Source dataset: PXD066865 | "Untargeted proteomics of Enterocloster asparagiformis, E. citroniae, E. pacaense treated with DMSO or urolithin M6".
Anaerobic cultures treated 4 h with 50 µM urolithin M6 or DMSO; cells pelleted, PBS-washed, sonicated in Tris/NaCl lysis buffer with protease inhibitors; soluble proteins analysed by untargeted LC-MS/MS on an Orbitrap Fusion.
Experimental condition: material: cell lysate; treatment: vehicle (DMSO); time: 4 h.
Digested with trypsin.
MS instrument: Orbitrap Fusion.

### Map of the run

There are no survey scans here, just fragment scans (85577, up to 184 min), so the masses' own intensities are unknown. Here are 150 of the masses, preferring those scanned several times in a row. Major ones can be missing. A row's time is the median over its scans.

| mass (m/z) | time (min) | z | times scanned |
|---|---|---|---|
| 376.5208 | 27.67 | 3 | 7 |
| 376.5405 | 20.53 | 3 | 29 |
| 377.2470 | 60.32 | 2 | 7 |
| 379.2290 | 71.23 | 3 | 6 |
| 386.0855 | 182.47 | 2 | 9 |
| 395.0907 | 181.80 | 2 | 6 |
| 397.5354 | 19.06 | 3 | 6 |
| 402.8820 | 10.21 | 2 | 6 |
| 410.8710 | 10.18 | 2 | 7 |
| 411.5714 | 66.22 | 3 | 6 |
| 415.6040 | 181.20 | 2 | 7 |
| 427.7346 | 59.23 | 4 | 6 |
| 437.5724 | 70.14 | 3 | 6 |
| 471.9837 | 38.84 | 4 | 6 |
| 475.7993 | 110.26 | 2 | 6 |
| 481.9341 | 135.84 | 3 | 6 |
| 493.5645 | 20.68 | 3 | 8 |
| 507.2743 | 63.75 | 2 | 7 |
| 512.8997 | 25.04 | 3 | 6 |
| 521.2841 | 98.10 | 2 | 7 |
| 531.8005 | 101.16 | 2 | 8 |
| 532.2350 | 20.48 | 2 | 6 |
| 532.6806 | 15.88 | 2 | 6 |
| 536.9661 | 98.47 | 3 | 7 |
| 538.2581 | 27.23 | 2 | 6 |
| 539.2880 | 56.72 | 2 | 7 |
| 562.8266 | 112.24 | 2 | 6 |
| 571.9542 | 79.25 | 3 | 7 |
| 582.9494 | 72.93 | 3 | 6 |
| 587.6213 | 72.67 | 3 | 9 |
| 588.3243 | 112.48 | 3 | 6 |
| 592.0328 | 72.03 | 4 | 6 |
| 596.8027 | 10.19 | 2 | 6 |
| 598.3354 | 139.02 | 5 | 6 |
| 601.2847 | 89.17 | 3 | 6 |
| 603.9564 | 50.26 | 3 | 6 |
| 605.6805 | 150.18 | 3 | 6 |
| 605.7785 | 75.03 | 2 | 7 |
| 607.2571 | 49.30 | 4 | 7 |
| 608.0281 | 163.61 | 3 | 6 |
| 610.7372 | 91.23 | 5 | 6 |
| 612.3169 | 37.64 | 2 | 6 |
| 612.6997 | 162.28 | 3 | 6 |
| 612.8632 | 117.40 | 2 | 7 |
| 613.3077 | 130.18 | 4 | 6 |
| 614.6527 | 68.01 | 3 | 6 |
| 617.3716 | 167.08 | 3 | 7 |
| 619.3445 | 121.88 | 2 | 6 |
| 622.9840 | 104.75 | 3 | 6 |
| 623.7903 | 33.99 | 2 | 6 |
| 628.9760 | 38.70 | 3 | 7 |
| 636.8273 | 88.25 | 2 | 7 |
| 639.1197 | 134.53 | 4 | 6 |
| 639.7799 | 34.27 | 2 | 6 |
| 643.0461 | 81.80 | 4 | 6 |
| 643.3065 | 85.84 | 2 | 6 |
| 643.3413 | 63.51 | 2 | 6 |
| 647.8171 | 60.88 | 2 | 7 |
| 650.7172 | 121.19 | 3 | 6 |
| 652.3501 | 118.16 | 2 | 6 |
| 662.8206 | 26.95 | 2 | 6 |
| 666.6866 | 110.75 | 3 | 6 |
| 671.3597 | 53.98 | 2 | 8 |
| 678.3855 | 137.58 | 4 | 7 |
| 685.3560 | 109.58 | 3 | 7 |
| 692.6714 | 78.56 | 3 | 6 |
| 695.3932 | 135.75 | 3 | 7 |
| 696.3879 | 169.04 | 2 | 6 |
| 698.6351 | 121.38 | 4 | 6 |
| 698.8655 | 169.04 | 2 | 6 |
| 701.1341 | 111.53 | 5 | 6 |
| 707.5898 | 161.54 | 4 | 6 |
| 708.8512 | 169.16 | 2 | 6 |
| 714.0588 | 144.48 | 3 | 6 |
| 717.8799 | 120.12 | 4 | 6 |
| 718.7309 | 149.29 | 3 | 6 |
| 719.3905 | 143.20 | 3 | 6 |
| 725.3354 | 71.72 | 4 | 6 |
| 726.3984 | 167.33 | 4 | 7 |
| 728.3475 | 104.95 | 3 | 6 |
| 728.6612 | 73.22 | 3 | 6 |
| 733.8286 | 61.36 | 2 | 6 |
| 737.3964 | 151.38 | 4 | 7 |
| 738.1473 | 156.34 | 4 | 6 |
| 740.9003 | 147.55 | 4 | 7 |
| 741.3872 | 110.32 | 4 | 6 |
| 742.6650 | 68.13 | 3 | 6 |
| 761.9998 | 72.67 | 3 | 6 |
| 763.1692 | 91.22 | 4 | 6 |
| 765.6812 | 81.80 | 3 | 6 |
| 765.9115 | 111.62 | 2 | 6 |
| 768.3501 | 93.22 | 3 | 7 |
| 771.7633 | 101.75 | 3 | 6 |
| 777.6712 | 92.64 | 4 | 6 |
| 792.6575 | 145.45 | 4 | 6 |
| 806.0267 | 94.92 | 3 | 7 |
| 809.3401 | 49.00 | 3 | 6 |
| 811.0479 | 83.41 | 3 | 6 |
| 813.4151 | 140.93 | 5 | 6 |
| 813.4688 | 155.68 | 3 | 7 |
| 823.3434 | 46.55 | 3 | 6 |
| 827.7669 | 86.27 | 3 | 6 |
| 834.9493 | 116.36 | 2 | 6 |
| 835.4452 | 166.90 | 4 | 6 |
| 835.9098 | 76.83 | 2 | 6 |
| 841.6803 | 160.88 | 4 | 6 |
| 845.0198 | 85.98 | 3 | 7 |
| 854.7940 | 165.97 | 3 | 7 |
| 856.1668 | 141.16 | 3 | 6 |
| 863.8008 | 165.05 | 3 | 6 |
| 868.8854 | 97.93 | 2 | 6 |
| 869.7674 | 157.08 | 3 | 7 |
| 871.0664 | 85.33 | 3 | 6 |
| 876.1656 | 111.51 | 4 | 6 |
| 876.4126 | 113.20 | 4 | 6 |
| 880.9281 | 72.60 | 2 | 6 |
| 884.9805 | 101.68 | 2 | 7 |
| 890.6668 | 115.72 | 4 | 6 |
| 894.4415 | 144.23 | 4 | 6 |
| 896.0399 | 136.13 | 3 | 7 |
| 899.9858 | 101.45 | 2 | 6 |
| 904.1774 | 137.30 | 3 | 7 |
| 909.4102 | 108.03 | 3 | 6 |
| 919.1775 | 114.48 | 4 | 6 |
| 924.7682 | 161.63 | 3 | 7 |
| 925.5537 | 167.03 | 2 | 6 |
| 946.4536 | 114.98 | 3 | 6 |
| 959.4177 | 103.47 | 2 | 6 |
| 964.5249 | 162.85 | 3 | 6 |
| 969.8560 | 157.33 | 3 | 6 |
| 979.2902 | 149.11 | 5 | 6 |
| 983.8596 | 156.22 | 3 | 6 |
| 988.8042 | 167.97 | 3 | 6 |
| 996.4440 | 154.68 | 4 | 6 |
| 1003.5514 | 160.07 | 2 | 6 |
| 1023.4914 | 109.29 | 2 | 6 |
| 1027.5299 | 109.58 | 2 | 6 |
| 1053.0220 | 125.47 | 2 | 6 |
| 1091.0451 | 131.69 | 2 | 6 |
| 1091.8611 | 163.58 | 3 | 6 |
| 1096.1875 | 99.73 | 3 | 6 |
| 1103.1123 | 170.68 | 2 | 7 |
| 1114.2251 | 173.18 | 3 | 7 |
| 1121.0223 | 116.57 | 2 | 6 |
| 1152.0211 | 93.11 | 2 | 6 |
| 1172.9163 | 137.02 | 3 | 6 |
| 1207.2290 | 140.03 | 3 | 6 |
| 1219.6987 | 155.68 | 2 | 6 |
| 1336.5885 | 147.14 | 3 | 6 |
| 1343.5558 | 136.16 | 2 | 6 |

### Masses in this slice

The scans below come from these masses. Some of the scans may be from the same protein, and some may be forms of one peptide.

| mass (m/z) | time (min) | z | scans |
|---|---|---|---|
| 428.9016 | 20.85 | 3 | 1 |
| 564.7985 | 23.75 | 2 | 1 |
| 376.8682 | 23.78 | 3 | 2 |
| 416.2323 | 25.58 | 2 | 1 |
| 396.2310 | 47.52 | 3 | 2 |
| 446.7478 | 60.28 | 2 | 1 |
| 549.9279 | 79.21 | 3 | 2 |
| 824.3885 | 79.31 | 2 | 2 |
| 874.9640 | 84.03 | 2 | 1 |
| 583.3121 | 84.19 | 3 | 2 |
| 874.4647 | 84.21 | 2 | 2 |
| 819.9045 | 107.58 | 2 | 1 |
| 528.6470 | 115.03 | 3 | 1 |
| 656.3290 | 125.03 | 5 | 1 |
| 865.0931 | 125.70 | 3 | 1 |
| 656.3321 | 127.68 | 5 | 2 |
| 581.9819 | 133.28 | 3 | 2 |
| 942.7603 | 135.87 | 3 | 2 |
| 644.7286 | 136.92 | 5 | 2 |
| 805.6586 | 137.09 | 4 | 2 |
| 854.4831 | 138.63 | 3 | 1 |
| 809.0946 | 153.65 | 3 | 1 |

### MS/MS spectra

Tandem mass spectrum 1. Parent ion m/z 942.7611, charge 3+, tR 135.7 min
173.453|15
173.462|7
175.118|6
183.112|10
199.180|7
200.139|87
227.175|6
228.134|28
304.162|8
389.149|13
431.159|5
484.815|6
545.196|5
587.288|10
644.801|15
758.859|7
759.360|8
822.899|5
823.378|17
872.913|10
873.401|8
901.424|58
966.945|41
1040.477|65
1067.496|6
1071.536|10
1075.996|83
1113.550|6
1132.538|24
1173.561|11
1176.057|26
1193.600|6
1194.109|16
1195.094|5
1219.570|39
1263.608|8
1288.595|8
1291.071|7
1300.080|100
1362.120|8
Proposed sequence: NIC[+58.0055]SSLAFMGVEIDDEANNVRGEER
ID confidence: high, 90%
Protein: butyrate kinase (ackA, C0D054, [Clostridium] asparagiforme)
Peaks accounted for: y1 at 175.118, y2 at 304.162, y10 at 1173.561, y10²⁺ at 587.288, y11 at 1288.595, y11²⁺ at 644.801, y13²⁺ at 758.859, y14²⁺ at 823.378, y15²⁺ at 872.913, y16²⁺ at 901.424, y17²⁺ at 966.945, y18²⁺ at 1040.477, y19²⁺ at 1075.996, y20²⁺ at 1132.538, y21²⁺ at 1176.057, y22²⁺ at 1219.570, y23²⁺ at 1300.080, b2 at 228.134, b3 at 389.149, y23-H2O²⁺ at 1291.071, a2 at 200.139, y13²⁺ iso1 at 759.360

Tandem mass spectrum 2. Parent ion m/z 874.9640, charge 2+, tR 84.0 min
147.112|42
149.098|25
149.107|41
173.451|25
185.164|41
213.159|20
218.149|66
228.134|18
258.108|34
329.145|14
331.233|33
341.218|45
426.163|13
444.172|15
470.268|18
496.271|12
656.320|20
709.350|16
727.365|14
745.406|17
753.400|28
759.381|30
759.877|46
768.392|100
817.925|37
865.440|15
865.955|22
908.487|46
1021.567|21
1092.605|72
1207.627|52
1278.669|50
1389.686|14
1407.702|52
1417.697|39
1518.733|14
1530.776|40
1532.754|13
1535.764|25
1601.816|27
Proposed sequence: IVQEADAIYREEIAK via the M+1 peak
ID confidence: very high, 99%
Protein: GMP synthase [glutamine-hydrolyzing] (guaA, C0D6D3, [Clostridium] asparagiforme)
Peaks accounted for: y1 at 147.112, y2 at 218.149, y3 at 331.233, y7 at 908.487, y8 at 1021.567, y9 at 1092.605, y10 at 1207.627, y11 at 1278.669, y12 at 1407.702, y13 at 1535.764, y13²⁺ at 768.392, y14²⁺ at 817.925, b2 at 213.159, b3 at 341.218, b4 at 470.268, b6 at 656.320, b7 at 727.365, b12 at 1417.697, b12²⁺ at 709.350, b13 at 1530.776, b14 at 1601.816, y12-H2O at 1389.686, y13-NH3 at 1518.733, y13-H2O²⁺ at 759.381, y13-NH3²⁺ at 759.877, a2 at 185.164, p-NH3²⁺ at 865.955, internal VQ at 228.134, internal QE at 258.108, internal QEA at 329.145, internal QEAD at 444.172

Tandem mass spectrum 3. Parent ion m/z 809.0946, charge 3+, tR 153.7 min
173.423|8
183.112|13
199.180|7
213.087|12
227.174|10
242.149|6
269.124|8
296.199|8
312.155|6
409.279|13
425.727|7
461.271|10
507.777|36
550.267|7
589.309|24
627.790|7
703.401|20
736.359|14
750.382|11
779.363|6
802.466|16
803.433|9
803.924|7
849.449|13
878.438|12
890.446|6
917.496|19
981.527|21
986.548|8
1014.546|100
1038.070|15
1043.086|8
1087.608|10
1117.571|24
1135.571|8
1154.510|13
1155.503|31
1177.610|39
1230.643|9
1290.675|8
Proposed sequence: IGAVDFFVQGTIYPDVIESGLGK
ID confidence: high, 90%
Protein: GMP synthase [glutamine-hydrolyzing] (guaA, C0D6D3, [Clostridium] asparagiforme)
Peaks accounted for: y5 at 461.271, y7 at 703.401, y8 at 802.466, y9 at 917.496, y10 at 1014.546, y10²⁺ at 507.777, y11 at 1177.610, y11²⁺ at 589.309, b3 at 242.149, b7 at 750.382, b8 at 849.449, b11 at 1135.571, b11-H2O at 1117.571, b12-H2O at 1230.643, internal PD at 213.087, internal PDV at 312.155

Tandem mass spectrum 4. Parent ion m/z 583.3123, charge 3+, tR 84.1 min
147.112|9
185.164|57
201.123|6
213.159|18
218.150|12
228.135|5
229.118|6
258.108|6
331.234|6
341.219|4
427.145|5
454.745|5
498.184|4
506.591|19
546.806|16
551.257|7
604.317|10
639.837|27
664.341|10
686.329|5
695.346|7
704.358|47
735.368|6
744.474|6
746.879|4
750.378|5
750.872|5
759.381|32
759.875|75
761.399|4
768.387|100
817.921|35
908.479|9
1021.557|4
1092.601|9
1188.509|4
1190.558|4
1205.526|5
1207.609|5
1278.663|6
Proposed sequence: IVQEADAIYREEIAK
ID confidence: very high, 99%
Protein: GMP synthase [glutamine-hydrolyzing] (guaA, C0D6D3, [Clostridium] asparagiforme)
Peaks accounted for: y1 at 147.112, y2 at 218.150, y3 at 331.234, y7 at 908.479, y7²⁺ at 454.745, y8 at 1021.557, y9 at 1092.601, y9²⁺ at 546.806, y10²⁺ at 604.317, y11 at 1278.663, y11²⁺ at 639.837, y12²⁺ at 704.358, y13²⁺ at 768.387, y14²⁺ at 817.921, b2 at 213.159, b3 at 341.219, y2-NH3 at 201.123, y12-H2O²⁺ at 695.346, y13-H2O²⁺ at 759.381, y13-NH3²⁺ at 759.875, a2 at 185.164, internal VQ at 228.135, internal QE at 258.108

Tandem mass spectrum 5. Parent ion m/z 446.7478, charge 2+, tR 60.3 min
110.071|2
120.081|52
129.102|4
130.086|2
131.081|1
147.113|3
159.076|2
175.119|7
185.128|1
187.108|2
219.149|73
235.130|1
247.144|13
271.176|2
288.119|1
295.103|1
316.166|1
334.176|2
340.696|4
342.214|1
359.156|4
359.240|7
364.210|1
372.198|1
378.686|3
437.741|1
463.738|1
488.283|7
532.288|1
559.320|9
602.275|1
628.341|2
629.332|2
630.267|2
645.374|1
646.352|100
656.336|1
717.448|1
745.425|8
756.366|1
Proposed sequence: FVSAEAIR
ID confidence: very high, 99%
Protein: butyrate kinase (ackA, C0D054, [Clostridium] asparagiforme)
Peaks accounted for: y1 at 175.119, y3 at 359.240, y4 at 488.283, y5 at 559.320, y6 at 646.352, y7 at 745.425, b2 at 247.144, b3 at 334.176, y2-NH3 at 271.176, y3-NH3 at 342.214, y6-H2O at 628.341, y7-H2O²⁺ at 364.210, b3-H2O at 316.166, a2 at 219.149, p-H2O²⁺ at 437.741, internal SA-CO at 131.081, internal SA at 159.076, internal AI at 185.128, internal VS at 187.108, internal SAE at 288.119, internal SAEA at 359.156, F immonium at 120.081

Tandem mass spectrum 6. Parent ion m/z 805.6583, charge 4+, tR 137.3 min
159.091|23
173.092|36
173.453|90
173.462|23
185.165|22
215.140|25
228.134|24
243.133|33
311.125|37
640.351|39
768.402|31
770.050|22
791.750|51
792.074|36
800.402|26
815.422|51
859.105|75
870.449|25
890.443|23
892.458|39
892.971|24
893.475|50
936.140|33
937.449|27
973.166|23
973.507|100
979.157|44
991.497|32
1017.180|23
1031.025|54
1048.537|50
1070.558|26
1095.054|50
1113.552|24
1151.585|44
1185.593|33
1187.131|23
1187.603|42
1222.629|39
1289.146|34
Proposed sequence: TAIEMVMAALQDPEHGVIKDTSEISAIGHR
ID confidence: high, 90%
Protein: butyrate kinase (ackA, C0D054, [Clostridium] asparagiforme)
Peaks accounted for: y6 at 640.351, y10 at 1070.558, y11 at 1185.593, y18²⁺ at 973.507, y19²⁺ at 1031.025, y20²⁺ at 1095.054, y21²⁺ at 1151.585, y22²⁺ at 1187.131, y22³⁺ at 791.750, y23²⁺ at 1222.629, y23³⁺ at 815.422, y24³⁺ at 859.105, b2 at 173.092, internal IE-CO at 215.140, internal IE at 243.133

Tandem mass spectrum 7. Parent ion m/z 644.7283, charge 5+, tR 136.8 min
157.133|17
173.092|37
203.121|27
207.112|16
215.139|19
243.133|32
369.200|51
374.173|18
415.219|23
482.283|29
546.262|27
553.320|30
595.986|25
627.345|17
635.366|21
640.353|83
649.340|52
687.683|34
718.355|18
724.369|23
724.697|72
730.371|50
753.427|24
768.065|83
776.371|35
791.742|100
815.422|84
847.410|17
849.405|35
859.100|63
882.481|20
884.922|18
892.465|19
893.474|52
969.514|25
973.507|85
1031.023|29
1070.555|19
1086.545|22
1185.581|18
The same neutral mass as scan 6, in a different charge state. Shared peaks include that scan's y6, y10, y11, y18²⁺, y19²⁺, y22³⁺, y23³⁺ and y24³⁺.
Proposed sequence: TAIEMVMAALQDPEHGVIKDTSEISAIGHR
ID confidence: very high, 99%
Protein: butyrate kinase (ackA, C0D054, [Clostridium] asparagiforme)
Peaks accounted for: y3 at 369.200, y4 at 482.283, y5 at 553.320, y6 at 640.353, y8 at 882.481, y9 at 969.514, y10 at 1070.555, y11 at 1185.581, y18²⁺ at 973.507, y18³⁺ at 649.340, y19²⁺ at 1031.023, y19³⁺ at 687.683, y20³⁺ at 730.371, y21³⁺ at 768.065, y22³⁺ at 791.742, y23³⁺ at 815.422, y24³⁺ at 859.100, b2 at 173.092, b4 at 415.219, b5 at 546.262, b7 at 776.371, b8 at 847.410, y20-NH3²⁺ at 1086.545, internal IE-CO at 215.139, internal IE at 243.133, internal IEM at 374.173

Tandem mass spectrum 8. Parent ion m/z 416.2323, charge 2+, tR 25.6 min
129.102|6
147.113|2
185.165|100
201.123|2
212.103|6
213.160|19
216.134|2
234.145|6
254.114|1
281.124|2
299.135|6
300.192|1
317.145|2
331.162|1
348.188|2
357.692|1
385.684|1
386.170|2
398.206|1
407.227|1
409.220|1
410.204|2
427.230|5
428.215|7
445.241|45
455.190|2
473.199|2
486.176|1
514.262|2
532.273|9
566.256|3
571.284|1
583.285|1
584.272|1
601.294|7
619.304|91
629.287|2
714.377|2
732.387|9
Proposed sequence: VISSPNSK
ID confidence: very high, 99%
Protein: butyrate kinase (ackA, C0D054, [Clostridium] asparagiforme)
Peaks accounted for: y1 at 147.113, y2 at 234.145, y3 at 348.188, y4 at 445.241, y5 at 532.273, y6 at 619.304, y7 at 732.387, b2 at 213.160, b3 at 300.192, y1-H2O at 129.102, y2-H2O at 216.134, y3-NH3 at 331.162, y4-H2O at 427.230, y4-NH3 at 428.215, y5-H2O at 514.262, y6-H2O at 601.294, y7-H2O at 714.377, y7-H2O²⁺ at 357.692, a2 at 185.165, p-H2O²⁺ at 407.227, internal IS at 201.123, internal PN at 212.103, internal SPN-H2O at 281.124, internal SPN at 299.135

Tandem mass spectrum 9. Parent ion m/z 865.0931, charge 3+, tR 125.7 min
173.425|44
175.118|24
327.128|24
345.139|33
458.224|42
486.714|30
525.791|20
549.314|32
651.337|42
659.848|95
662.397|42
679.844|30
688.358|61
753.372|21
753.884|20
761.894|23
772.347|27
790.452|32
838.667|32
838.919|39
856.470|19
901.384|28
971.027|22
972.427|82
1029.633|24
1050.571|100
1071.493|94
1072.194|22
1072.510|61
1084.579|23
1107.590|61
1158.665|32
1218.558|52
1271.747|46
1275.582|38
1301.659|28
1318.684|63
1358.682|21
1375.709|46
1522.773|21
Proposed sequence: KNEGDEVEAVFGPNGPYQLNFIR
ID confidence: very high, 99%
Protein: GMP synthase [glutamine-hydrolyzing] (guaA, C0D6D3, [Clostridium] asparagiforme)
Peaks accounted for: y1 at 175.118, y4 at 549.314, y5 at 662.397, y6 at 790.452, y8 at 1050.571, y8²⁺ at 525.791, y9 at 1107.590, y11 at 1318.684, y11²⁺ at 659.848, y12 at 1375.709, y12²⁺ at 688.358, y13 at 1522.773, y13²⁺ at 761.894, b7 at 772.347, b8 at 901.384, b9 at 972.427, b9²⁺ at 486.714, b10 at 1071.493, b11 at 1218.558, b12 at 1275.582, y11-NH3 at 1301.659, y11-NH3²⁺ at 651.337, y12-NH3 at 1358.682, y12-NH3²⁺ at 679.844, y13-NH3²⁺ at 753.372

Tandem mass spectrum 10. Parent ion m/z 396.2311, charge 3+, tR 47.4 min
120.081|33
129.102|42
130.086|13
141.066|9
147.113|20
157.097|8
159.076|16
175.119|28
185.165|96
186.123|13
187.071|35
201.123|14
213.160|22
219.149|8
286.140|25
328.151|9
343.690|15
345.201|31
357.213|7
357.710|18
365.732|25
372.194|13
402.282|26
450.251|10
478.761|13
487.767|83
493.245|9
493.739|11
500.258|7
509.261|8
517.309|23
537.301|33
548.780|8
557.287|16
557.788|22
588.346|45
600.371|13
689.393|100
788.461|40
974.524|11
Proposed sequence: IVGEVTADKVR
ID confidence: very high, 99%
Protein: GMP synthase [glutamine-hydrolyzing] (guaA, C0D6D3, [Clostridium] asparagiforme)
Peaks accounted for: y1 at 175.119, y3 at 402.282, y4 at 517.309, y5 at 588.346, y6 at 689.393, y6²⁺ at 345.201, y7 at 788.461, y9 at 974.524, y9²⁺ at 487.767, y10²⁺ at 537.301, b2 at 213.160, y8-H2O²⁺ at 450.251, y9-H2O²⁺ at 478.761, a2 at 185.165, internal VG-CO at 129.102, internal VG at 157.097, internal GE-CO at 159.076, internal GE at 187.071, internal VT at 201.123, internal VGE at 286.140

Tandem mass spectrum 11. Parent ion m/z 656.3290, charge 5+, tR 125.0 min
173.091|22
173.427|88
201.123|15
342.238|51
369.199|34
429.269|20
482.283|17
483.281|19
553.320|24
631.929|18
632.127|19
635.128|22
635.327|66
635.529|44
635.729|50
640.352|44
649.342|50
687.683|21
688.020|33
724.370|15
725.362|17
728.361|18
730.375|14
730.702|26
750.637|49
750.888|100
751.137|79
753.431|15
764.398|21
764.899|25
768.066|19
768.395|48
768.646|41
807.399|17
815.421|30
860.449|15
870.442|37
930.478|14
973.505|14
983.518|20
Proposed sequence: none found

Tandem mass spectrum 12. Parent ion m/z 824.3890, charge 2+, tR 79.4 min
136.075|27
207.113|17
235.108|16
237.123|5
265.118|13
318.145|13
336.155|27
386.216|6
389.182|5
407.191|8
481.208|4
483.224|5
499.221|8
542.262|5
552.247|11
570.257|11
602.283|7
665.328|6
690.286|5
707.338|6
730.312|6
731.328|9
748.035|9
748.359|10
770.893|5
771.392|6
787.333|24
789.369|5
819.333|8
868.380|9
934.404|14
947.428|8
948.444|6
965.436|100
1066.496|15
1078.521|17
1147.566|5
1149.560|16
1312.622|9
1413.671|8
Proposed sequence: AYTYAIPHEYYEK
ID confidence: very high, 99%
Protein: butyrate kinase (ackA, C0D054, [Clostridium] asparagiforme)
Peaks accounted for: y4 at 602.283, y5 at 731.328, y6 at 868.380, y7 at 965.436, y7²⁺ at 483.224, y8 at 1078.521, y9 at 1149.560, y10 at 1312.622, y11 at 1413.671, y11²⁺ at 707.338, b2 at 235.108, b3 at 336.155, b4 at 499.221, b5 at 570.257, y7-H2O at 947.428, b3-H2O at 318.145, b4-H2O at 481.208, b5-H2O at 552.247, b6-H2O at 665.328, a2 at 207.113, a5 at 542.262, internal YT-CO at 237.123, internal YT at 265.118, internal PHEYY at 690.286, internal PHEYYE at 819.333, Y immonium at 136.075

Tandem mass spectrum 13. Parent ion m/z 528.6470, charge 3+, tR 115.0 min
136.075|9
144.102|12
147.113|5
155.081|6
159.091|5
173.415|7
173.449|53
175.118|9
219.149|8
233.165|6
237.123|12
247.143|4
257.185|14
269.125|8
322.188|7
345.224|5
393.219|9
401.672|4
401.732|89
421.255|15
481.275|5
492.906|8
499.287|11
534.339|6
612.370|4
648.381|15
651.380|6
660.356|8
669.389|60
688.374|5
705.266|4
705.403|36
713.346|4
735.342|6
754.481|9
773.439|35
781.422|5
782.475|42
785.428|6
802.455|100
Proposed sequence: KAGLELGIPGNLVFR
ID confidence: very high, 99%
Protein: GMP synthase [glutamine-hydrolyzing] (guaA, C0D6D3, [Clostridium] asparagiforme)
Peaks accounted for: y1 at 175.118, y2 at 322.188, y3 at 421.255, y4 at 534.339, y5 at 648.381, y6 at 705.403, y7 at 802.455, y7²⁺ at 401.732, b5 at 499.287, b6 at 612.370, b7 at 669.389, b8 at 782.475, y6-NH3 at 688.374, y7-NH3 at 785.428, y7-NH3²⁺ at 393.219, b5-H2O at 481.275, b7-H2O at 651.380, a8 at 754.481, internal PG at 155.081, internal VF-CO at 219.149, internal VF at 247.143, internal PGN at 269.125

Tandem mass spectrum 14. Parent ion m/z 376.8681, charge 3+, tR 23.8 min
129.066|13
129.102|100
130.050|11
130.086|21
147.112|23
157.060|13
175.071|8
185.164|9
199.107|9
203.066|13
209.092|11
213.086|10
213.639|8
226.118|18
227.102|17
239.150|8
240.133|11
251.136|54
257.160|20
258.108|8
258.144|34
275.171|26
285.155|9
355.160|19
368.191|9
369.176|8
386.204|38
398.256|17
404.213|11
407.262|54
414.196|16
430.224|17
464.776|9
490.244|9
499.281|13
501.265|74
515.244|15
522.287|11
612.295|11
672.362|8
Proposed sequence: LKGAEEPEQK
ID confidence: very high, 99%
Protein: GMP synthase [glutamine-hydrolyzing] (guaA, C0D6D3, [Clostridium] asparagiforme)
Peaks accounted for: y1 at 147.112, y2 at 275.171, y3 at 404.213, y4 at 501.265, y4²⁺ at 251.136, b5 at 499.281, y1-H2O at 129.102, y1-NH3 at 130.086, y2-H2O at 257.160, y2-NH3 at 258.144, y3-H2O at 386.204, y5-H2O at 612.295, internal GAE at 258.108, internal PEQ at 355.160

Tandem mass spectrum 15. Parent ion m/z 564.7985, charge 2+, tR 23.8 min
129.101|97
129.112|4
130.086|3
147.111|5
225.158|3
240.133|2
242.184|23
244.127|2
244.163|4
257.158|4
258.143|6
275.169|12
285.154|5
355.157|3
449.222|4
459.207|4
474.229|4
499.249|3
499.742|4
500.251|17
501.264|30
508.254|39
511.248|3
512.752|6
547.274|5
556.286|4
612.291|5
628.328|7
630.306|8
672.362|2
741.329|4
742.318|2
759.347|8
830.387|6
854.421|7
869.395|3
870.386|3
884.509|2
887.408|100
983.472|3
Same neutral mass as scan 14, in a different charge state and at about the same time. Shared peaks include that scan's y1, y2 and y4.
Proposed sequence: LKGAEEPEQK
ID confidence: very high, 99%
Protein: GMP synthase [glutamine-hydrolyzing] (guaA, C0D6D3, [Clostridium] asparagiforme)
Peaks accounted for: y1 at 147.111, y2 at 275.169, y4 at 501.264, y5 at 630.306, y6 at 759.347, y7 at 830.387, y8 at 887.408, y9²⁺ at 508.254, b2 at 242.184, b6 at 628.328, b8 at 854.421, y1-H2O at 129.101, y1-NH3 at 130.086, y2-H2O at 257.158, y2-NH3 at 258.143, y5-H2O at 612.291, y6-NH3 at 742.318, y8-H2O at 869.395, y8-NH3 at 870.386, y9-H2O²⁺ at 499.249, y9-NH3²⁺ at 499.742, b2-NH3 at 225.158, p-NH3²⁺ at 556.286, internal PEQ at 355.157

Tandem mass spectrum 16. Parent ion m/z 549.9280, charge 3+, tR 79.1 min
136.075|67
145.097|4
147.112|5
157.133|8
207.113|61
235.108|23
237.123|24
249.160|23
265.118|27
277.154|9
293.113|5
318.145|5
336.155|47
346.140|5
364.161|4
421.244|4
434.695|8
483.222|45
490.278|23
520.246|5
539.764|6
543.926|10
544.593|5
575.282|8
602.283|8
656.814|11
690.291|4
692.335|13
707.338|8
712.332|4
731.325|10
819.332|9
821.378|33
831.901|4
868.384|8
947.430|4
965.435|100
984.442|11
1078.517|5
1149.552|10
The same neutral mass as scan 12, at another charge and at about the same time. Shared peaks include that scan's y4, y5, y6, y7, y7²⁺, y8, y9 and y11²⁺.
Proposed sequence: AYTYAIPHEYYEK
ID confidence: very high, 99%
Protein: butyrate kinase (ackA, C0D054, [Clostridium] asparagiforme)
Peaks accounted for: y1 at 147.112, y4 at 602.283, y5 at 731.325, y6 at 868.384, y6²⁺ at 434.695, y7 at 965.435, y7²⁺ at 483.222, y8 at 1078.517, y8²⁺ at 539.764, y9 at 1149.552, y9²⁺ at 575.282, y10²⁺ at 656.814, y11²⁺ at 707.338, b2 at 235.108, b3 at 336.155, y7-H2O at 947.430, b3-H2O at 318.145, a2 at 207.113, p-H2O³⁺ at 543.926, internal YT-CO at 237.123, internal YT at 265.118, internal EY at 293.113, internal PHE at 364.161, internal PHEYY at 690.291, internal PHEYYE at 819.332, Y immonium at 136.075
Likely also present: IYESDPFAR (2+, m/z 549.27): b2 at 277.154, y4 at 490.278, y6 at 692.335, y7 at 821.378, y8 at 984.442

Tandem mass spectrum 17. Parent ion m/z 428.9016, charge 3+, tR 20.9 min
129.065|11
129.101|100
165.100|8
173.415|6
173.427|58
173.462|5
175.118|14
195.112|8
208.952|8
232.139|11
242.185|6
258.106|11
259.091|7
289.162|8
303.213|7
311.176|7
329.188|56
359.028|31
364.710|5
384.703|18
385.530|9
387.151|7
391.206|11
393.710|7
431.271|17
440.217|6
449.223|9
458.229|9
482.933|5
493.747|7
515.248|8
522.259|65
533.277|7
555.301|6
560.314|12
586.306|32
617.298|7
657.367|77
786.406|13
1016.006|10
Against scan 14, this peptide measures about 156.10 Da heavier. Moved by the same mass, divided by the ion's charge: scan 14's y1 to 303.213 (y2 here), y2 to 431.271 (y3 here), y3 to 560.314 (y4 here), y4 to 657.367 (y5 here), y4²⁺ to 329.188 (y5²⁺ here).
Proposed sequence: LKGAEEPEQKR
ID confidence: very high, 99%
Protein: GMP synthase [glutamine-hydrolyzing] (guaA, C0D6D3, [Clostridium] asparagiforme)
Peaks accounted for: y1 at 175.118, y2 at 303.213, y3 at 431.271, y4 at 560.314, y5 at 657.367, y5²⁺ at 329.188, y6 at 786.406, y6²⁺ at 393.710, y7²⁺ at 458.229, y8²⁺ at 493.747, y9²⁺ at 522.259, y10²⁺ at 586.306, y10³⁺ at 391.206, b2 at 242.185, y6-H2O²⁺ at 384.703, y7-H2O²⁺ at 449.223, internal GA at 129.065, internal EQ at 258.106, internal EE at 259.091, internal GAEE at 387.151

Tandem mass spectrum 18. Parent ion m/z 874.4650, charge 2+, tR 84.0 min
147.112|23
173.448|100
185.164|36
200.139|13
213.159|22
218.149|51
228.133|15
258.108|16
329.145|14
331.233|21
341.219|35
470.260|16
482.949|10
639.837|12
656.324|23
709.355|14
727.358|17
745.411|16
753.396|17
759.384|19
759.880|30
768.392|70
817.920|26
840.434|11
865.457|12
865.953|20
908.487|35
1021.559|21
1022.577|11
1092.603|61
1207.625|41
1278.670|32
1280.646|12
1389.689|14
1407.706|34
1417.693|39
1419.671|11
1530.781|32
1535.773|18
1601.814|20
The same neutral mass as scan 4, in a different charge state and at about the same time. The peaks in common include scan 4's y3, y7, y8, y9, y11, y11²⁺, y13²⁺ and y14²⁺.
Proposed sequence: IVQEADAIYREEIAK
ID confidence: very high, 99%
Protein: GMP synthase [glutamine-hydrolyzing] (guaA, C0D6D3, [Clostridium] asparagiforme)
Peaks accounted for: y1 at 147.112, y2 at 218.149, y3 at 331.233, y6 at 745.411, y7 at 908.487, y8 at 1021.559, y9 at 1092.603, y10 at 1207.625, y11 at 1278.670, y11²⁺ at 639.837, y12 at 1407.706, y13 at 1535.773, y13²⁺ at 768.392, y14²⁺ at 817.920, b2 at 213.159, b3 at 341.219, b4 at 470.260, b6 at 656.324, b7 at 727.358, b8 at 840.434, b12 at 1417.693, b12²⁺ at 709.355, b13 at 1530.781, b14 at 1601.814, y2-H2O at 200.139, y12-H2O at 1389.689, y13-H2O²⁺ at 759.384, y13-NH3²⁺ at 759.880, a2 at 185.164, p-H2O²⁺ at 865.457, p-NH3²⁺ at 865.953, internal VQ at 228.133, internal QE at 258.108, internal QEA at 329.145

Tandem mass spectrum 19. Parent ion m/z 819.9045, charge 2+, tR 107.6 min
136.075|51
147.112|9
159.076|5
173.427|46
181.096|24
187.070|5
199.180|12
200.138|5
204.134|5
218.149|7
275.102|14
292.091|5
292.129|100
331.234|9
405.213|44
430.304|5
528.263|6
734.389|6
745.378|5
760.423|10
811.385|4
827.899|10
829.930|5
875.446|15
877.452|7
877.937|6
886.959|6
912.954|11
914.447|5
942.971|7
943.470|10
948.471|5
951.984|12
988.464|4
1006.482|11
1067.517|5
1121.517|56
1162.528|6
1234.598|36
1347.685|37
Proposed sequence: YQLIDMDNESVLAK
ID confidence: very high, 99%
Protein: butyrate kinase (ackA, C0D054, [Clostridium] asparagiforme)
Peaks accounted for: y1 at 147.112, y2 at 218.149, y3 at 331.234, y4 at 430.304, y7 at 760.423, y8 at 875.446, y9 at 1006.482, y10 at 1121.517, y11 at 1234.598, y12 at 1347.685, b2 at 292.129, b3 at 405.213, y2-H2O at 200.138, y9-H2O at 988.464, b2-NH3 at 275.102, p-NH3²⁺ at 811.385, Y immonium at 136.075

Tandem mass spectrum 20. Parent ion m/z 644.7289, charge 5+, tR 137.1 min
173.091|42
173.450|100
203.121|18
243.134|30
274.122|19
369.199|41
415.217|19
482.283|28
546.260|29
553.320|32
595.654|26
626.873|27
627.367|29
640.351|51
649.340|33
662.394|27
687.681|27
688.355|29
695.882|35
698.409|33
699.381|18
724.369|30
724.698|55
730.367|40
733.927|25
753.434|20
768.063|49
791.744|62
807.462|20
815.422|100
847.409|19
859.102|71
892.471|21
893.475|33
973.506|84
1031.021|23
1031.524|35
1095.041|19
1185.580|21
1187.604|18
Same precursor as scan 7 and at about the same time. Shared peaks include that scan's y18³⁺, y19²⁺, y19³⁺, y20³⁺, y21³⁺, y22³⁺, y23³⁺ and y24³⁺.
Proposed sequence: TAIEMVMAALQDPEHGVIKDTSEISAIGHR
ID confidence: very high, 99%
Protein: butyrate kinase (ackA, C0D054, [Clostridium] asparagiforme)
Peaks accounted for: y3 at 369.199, y4 at 482.283, y5 at 553.320, y6 at 640.351, y7 at 753.434, y11 at 1185.580, y18²⁺ at 973.506, y18³⁺ at 649.340, y19²⁺ at 1031.021, y19³⁺ at 687.681, y20²⁺ at 1095.041, y20³⁺ at 730.367, y21³⁺ at 768.063, y22³⁺ at 791.744, y23³⁺ at 815.422, y24³⁺ at 859.102, b2 at 173.091, b4 at 415.217, b5 at 546.260, b8 at 847.409, b10 at 1031.524, internal IE at 243.134, internal MAA at 274.122

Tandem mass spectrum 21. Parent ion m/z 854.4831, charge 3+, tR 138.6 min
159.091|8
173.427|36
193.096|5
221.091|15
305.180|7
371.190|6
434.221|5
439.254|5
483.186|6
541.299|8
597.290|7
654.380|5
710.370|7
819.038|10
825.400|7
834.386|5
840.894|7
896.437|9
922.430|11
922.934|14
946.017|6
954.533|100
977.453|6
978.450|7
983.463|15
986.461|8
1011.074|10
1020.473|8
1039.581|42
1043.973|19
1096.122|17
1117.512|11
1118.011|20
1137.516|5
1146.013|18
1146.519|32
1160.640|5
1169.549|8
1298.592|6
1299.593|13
Proposed sequence: AGLELGIPGNLVFRQPFPGPGLGVR
ID confidence: low, 60%
Protein: GMP synthase [glutamine-hydrolyzing] (guaA, C0D6D3, [Clostridium] asparagiforme), if the peptide is right
Peaks accounted for: y18²⁺ at 954.533, y19²⁺ at 1011.074, y20²⁺ at 1039.581, y21²⁺ at 1096.122, y22²⁺ at 1160.640, b4 at 371.190, b6 at 541.299, b7 at 654.380, y18-NH3²⁺ at 946.017

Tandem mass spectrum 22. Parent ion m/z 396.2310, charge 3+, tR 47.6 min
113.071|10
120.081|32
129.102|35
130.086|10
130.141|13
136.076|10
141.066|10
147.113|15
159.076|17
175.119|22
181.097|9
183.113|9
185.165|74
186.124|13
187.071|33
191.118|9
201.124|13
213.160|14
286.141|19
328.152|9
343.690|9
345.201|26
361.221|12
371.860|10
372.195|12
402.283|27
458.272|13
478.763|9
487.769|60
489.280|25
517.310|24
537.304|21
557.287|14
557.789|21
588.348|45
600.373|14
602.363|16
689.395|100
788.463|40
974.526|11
Same precursor as scan 10 and at about the same time. Recurring here: that scan's y4, y5, y6, y6²⁺, y7, y9, y9²⁺ and y10²⁺.
Proposed sequence: IVGEVTADKVR
ID confidence: very high, 99%
Protein: GMP synthase [glutamine-hydrolyzing] (guaA, C0D6D3, [Clostridium] asparagiforme)
Peaks accounted for: y1 at 175.119, y3 at 402.283, y4 at 517.310, y5 at 588.348, y6 at 689.395, y6²⁺ at 345.201, y7 at 788.463, y9 at 974.526, y9²⁺ at 487.769, y10²⁺ at 537.304, b2 at 213.160, y9-H2O²⁺ at 478.763, a2 at 185.165, internal GE-CO at 159.076, internal VT-H2O at 183.113, internal GE at 187.071, internal VT at 201.124, internal VGE at 286.141

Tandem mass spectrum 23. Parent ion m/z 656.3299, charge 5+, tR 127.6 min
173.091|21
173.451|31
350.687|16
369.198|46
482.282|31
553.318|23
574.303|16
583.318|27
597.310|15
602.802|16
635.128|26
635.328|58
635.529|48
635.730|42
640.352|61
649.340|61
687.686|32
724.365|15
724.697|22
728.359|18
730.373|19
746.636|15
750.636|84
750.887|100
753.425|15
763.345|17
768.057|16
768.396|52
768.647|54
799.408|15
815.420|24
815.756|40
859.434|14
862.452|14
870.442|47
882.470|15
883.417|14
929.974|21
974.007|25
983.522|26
Proposed sequence: unknown

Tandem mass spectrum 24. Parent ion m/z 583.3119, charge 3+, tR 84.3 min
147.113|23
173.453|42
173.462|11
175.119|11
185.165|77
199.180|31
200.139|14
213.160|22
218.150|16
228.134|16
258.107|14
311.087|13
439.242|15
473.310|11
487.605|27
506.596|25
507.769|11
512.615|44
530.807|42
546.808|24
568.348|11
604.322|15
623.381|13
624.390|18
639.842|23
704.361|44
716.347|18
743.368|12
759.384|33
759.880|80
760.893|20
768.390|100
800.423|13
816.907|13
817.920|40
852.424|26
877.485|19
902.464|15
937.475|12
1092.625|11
The same precursor as scan 4 and at about the same time. Recurring here: scan 4's y1, y2, y9²⁺, y10²⁺, y11²⁺, y12²⁺, y13²⁺ and y14²⁺.
Proposed sequence: IVQEADAIYREEIAK
ID confidence: very high, 99%
Protein: GMP synthase [glutamine-hydrolyzing] (guaA, C0D6D3, [Clostridium] asparagiforme)
Peaks accounted for: y1 at 147.113, y2 at 218.150, y9²⁺ at 546.808, y10²⁺ at 604.322, y11²⁺ at 639.842, y12²⁺ at 704.361, y13²⁺ at 768.390, y14²⁺ at 817.920, b2 at 213.160, y2-H2O at 200.139, y13-H2O²⁺ at 759.384, y13-NH3²⁺ at 759.880, a2 at 185.165, internal VQ at 228.134, internal QE at 258.107

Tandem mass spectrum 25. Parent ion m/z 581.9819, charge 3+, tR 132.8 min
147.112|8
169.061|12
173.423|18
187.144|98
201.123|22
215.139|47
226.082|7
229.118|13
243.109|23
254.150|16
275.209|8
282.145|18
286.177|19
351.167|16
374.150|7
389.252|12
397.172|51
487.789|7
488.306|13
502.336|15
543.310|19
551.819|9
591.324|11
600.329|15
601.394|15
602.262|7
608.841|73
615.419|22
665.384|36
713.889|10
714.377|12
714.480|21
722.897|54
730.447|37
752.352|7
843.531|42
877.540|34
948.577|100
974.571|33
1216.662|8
Proposed sequence: EGLDINQMLDILNKK
ID confidence: very high, 99%
Protein: butyrate kinase (ackA, C0D054, [Clostridium] asparagiforme)
Peaks accounted for: y1 at 147.112, y2 at 275.209, y3 at 389.252, y4 at 502.336, y5 at 615.419, y6 at 730.447, y7 at 843.531, y8 at 974.571, y8²⁺ at 487.789, y9²⁺ at 551.819, y10²⁺ at 608.841, y11²⁺ at 665.384, y12²⁺ at 722.897, y9-NH3²⁺ at 543.310, y10-NH3²⁺ at 600.329, y12-H2O²⁺ at 713.889, y12-NH3²⁺ at 714.377, b2-H2O at 169.061, b3-H2O at 282.145, b4-H2O at 397.172, b7-H2O at 752.352, internal LD-CO at 201.123, internal LD at 229.118, internal NQ at 243.109, internal NQM at 374.150
Likely also present: TLAYLIEVLK (2+, m/z 581.86): b2 at 215.139, b3 at 286.177, y4 at 488.306, y5 at 601.394, y6 at 714.480, y7 at 877.540, y8 at 948.577

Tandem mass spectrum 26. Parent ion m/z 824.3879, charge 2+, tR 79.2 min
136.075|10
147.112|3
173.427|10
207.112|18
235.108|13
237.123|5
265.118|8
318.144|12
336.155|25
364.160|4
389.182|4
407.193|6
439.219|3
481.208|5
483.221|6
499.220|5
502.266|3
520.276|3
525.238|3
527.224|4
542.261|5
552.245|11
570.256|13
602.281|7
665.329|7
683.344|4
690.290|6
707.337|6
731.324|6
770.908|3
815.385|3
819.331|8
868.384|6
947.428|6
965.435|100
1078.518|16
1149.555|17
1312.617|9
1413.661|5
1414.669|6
The same neutral mass as scan 16, in a different charge state and at about the same time. Recurring here: that scan's y4, y5, y6, y7, y7²⁺, y8, y9 and y11²⁺.
Proposed sequence: AYTYAIPHEYYEK
ID confidence: very high, 99%
Protein: butyrate kinase (ackA, C0D054, [Clostridium] asparagiforme)
Peaks accounted for: y1 at 147.112, y3 at 439.219, y4 at 602.281, y5 at 731.324, y6 at 868.384, y7 at 965.435, y7²⁺ at 483.221, y8 at 1078.518, y9 at 1149.555, y10 at 1312.617, y11 at 1413.661, y11²⁺ at 707.337, b2 at 235.108, b3 at 336.155, b4 at 499.220, b5 at 570.256, b6 at 683.344, y7-H2O at 947.428, b3-H2O at 318.144, b4-H2O at 481.208, b5-H2O at 552.245, b6-H2O at 665.329, a2 at 207.112, a5 at 542.261, p-H2O²⁺ at 815.385, internal YT-CO at 237.123, internal YT at 265.118, internal PHE at 364.160, internal PHEY at 527.224, internal PHEYY at 690.290, internal PHEYYE at 819.331, Y immonium at 136.075, y11 iso1 at 1414.669

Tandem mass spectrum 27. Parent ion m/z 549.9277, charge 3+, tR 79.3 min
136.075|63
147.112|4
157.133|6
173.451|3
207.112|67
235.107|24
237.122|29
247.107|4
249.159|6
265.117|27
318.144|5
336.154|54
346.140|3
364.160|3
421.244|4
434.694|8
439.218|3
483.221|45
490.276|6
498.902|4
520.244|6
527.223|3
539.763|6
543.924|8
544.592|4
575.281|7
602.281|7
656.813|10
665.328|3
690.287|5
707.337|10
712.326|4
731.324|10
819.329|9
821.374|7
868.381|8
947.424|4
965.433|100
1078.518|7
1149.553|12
Same neutral mass as scan 26, at another charge and at about the same time. The peaks in common include scan 26's y4, y5, y6, y7, y7²⁺, y8, y9 and y11²⁺.
Proposed sequence: AYTYAIPHEYYEK
ID confidence: very high, 99%
Protein: butyrate kinase (ackA, C0D054, [Clostridium] asparagiforme)
Peaks accounted for: y1 at 147.112, y3 at 439.218, y4 at 602.281, y5 at 731.324, y6 at 868.381, y6²⁺ at 434.694, y7 at 965.433, y7²⁺ at 483.221, y8 at 1078.518, y8²⁺ at 539.763, y9 at 1149.553, y9²⁺ at 575.281, y10²⁺ at 656.813, y11²⁺ at 707.337, b2 at 235.107, b3 at 336.154, y7-H2O at 947.424, b3-H2O at 318.144, b6-H2O at 665.328, a2 at 207.112, p-H2O³⁺ at 543.924, internal YT-CO at 237.122, internal YT-H2O at 247.107, internal YT at 265.117, internal PHE at 364.160, internal PHEY at 527.223, internal PHEYY at 690.287, internal PHEYYE at 819.329, Y immonium at 136.075

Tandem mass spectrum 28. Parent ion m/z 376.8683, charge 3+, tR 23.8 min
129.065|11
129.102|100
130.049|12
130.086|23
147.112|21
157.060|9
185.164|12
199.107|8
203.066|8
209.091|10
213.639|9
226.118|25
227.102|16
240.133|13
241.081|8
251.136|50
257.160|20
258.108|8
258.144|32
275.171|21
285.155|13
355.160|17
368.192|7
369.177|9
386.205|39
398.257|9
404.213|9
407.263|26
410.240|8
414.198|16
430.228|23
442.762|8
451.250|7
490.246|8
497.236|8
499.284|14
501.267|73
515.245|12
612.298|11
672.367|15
The same precursor as scan 14 and at about the same time. Shared peaks include scan 14's b5, y1, y2, y3, y4 and y4²⁺.
Proposed sequence: LKGAEEPEQK
ID confidence: very high, 99%
Protein: GMP synthase [glutamine-hydrolyzing] (guaA, C0D6D3, [Clostridium] asparagiforme)
Peaks accounted for: y1 at 147.112, y2 at 275.171, y3 at 404.213, y4 at 501.267, y4²⁺ at 251.136, b5 at 499.284, y1-H2O at 129.102, y1-NH3 at 130.086, y2-H2O at 257.160, y2-NH3 at 258.144, y3-H2O at 386.205, y5-H2O at 612.298, internal GAE at 258.108, internal PEQ at 355.160

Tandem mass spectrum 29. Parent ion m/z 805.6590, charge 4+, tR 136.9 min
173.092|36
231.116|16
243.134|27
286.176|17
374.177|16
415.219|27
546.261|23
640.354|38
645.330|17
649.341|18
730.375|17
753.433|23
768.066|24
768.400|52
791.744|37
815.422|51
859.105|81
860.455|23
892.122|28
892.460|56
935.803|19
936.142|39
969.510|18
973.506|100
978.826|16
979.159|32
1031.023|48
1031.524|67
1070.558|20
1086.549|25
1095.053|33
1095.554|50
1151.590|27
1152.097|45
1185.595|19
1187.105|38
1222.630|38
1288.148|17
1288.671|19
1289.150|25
Same neutral mass as scan 20, in a different charge state and at about the same time. Shared peaks include scan 20's y18³⁺, y19²⁺, y20²⁺, y20³⁺, y21³⁺, y22³⁺, y23³⁺ and y24³⁺.
Proposed sequence: TAIEMVMAALQDPEHGVIKDTSEISAIGHR
ID confidence: very high, 99%
Protein: butyrate kinase (ackA, C0D054, [Clostridium] asparagiforme)
Peaks accounted for: y6 at 640.354, y7 at 753.433, y9 at 969.510, y10 at 1070.558, y11 at 1185.595, y16²⁺ at 860.455, y18²⁺ at 973.506, y18³⁺ at 649.341, y19²⁺ at 1031.023, y20²⁺ at 1095.053, y20³⁺ at 730.375, y21²⁺ at 1151.590, y21³⁺ at 768.066, y22²⁺ at 1187.105, y22³⁺ at 791.744, y23²⁺ at 1222.630, y23³⁺ at 815.422, y24²⁺ at 1288.148, y24³⁺ at 859.105, y25³⁺ at 892.122, y26³⁺ at 935.803, y27³⁺ at 978.826, b2 at 173.092, b3 at 286.176, b4 at 415.219, b5 at 546.261, b6 at 645.330, b10 at 1031.524, y20-NH3²⁺ at 1086.549, internal MV at 231.116, internal IE at 243.134, internal IEM at 374.177, y21³⁺ iso1 at 768.400, y25³⁺ iso1 at 892.460, y26³⁺ iso1 at 936.142, y27³⁺ iso1 at 979.159, y20²⁺ iso1 at 1095.554, y21²⁺ iso1 at 1152.097

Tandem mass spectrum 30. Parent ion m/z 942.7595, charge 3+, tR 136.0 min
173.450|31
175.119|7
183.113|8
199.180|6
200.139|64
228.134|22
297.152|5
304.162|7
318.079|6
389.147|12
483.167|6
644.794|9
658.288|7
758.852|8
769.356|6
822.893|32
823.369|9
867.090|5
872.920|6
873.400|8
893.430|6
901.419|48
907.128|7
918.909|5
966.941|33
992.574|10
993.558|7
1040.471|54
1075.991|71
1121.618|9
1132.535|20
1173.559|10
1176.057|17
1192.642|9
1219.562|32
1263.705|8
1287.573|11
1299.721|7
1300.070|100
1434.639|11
Same precursor as scan 1 and at about the same time. The peaks in common include scan 1's y16²⁺, y17²⁺, y18²⁺, y19²⁺, y20²⁺, y21²⁺, y22²⁺ and y23²⁺.
Proposed sequence: NIC[+58.0055]SSLAFMGVEIDDEANNVRGEER
ID confidence: high, 90%
Protein: butyrate kinase (ackA, C0D054, [Clostridium] asparagiforme)
Peaks accounted for: y1 at 175.119, y2 at 304.162, y10 at 1173.559, y11²⁺ at 644.794, y13²⁺ at 758.852, y14²⁺ at 823.369, y16²⁺ at 901.419, y17²⁺ at 966.941, y18²⁺ at 1040.471, y19²⁺ at 1075.991, y20²⁺ at 1132.535, y21²⁺ at 1176.057, y22²⁺ at 1219.562, y23²⁺ at 1300.070, b2 at 228.134, b3 at 389.147, b6-H2O at 658.288, a2 at 200.139

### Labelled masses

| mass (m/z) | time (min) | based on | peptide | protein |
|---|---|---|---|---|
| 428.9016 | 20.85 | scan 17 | LKGAEEPEQKR | guaA |
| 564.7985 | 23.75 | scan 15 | LKGAEEPEQK | guaA |
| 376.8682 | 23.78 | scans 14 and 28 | LKGAEEPEQK | guaA |
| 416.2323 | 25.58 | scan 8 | VISSPNSK | ackA |
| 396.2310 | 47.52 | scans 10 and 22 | IVGEVTADKVR | guaA |
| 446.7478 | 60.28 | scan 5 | FVSAEAIR | ackA |
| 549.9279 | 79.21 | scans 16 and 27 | AYTYAIPHEYYEK | ackA |
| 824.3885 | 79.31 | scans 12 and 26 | AYTYAIPHEYYEK | ackA |
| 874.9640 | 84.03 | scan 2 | IVQEADAIYREEIAK via the M+1 peak | guaA |
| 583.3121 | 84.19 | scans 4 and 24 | IVQEADAIYREEIAK | guaA |
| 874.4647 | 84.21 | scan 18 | IVQEADAIYREEIAK | guaA |
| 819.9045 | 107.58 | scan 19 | YQLIDMDNESVLAK | ackA |
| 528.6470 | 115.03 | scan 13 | KAGLELGIPGNLVFR | guaA |
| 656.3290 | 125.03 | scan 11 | no label | - |
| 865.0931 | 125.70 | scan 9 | KNEGDEVEAVFGPNGPYQLNFIR | guaA |
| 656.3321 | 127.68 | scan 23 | no label | - |
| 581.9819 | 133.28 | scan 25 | EGLDINQMLDILNKK | ackA |
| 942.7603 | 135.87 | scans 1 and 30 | NIC[+58.0055]SSLAFMGVEIDDEANNVRGEER | ackA |
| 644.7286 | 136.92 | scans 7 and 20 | TAIEMVMAALQDPEHGVIKDTSEISAIGHR | ackA |
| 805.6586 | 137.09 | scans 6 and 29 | TAIEMVMAALQDPEHGVIKDTSEISAIGHR | ackA |
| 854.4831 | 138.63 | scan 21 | AGLELGIPGNLVFRQPFPGPGLGVR (uncertain) | guaA, if the peptide is right |
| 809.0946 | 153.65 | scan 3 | IGAVDFFVQGTIYPDVIESGLGK | guaA |

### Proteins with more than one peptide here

- Scans 1, 5, 6, 7, 8, 12, 16, 19, 20, 25, 26, 27, 29 and 30: 7 peptides of butyrate kinase (ackA, C0D054, [Clostridium] asparagiforme). These scans cover residues 15-28, 62-91, 159-171, 186-193, 257-271 and 343-375 of its 383 residues.
- Scans 2, 3, 4, 9, 10, 13, 14, 15, 17, 18, 22, 24 and 28: 7 peptides of GMP synthase [glutamine-hydrolyzing] (guaA, C0D6D3, [Clostridium] asparagiforme). These scans cover residues 255-277, 288-298, 316-338, 374-388 and 400-425 of its 513 residues. Scan 21 may belong here too.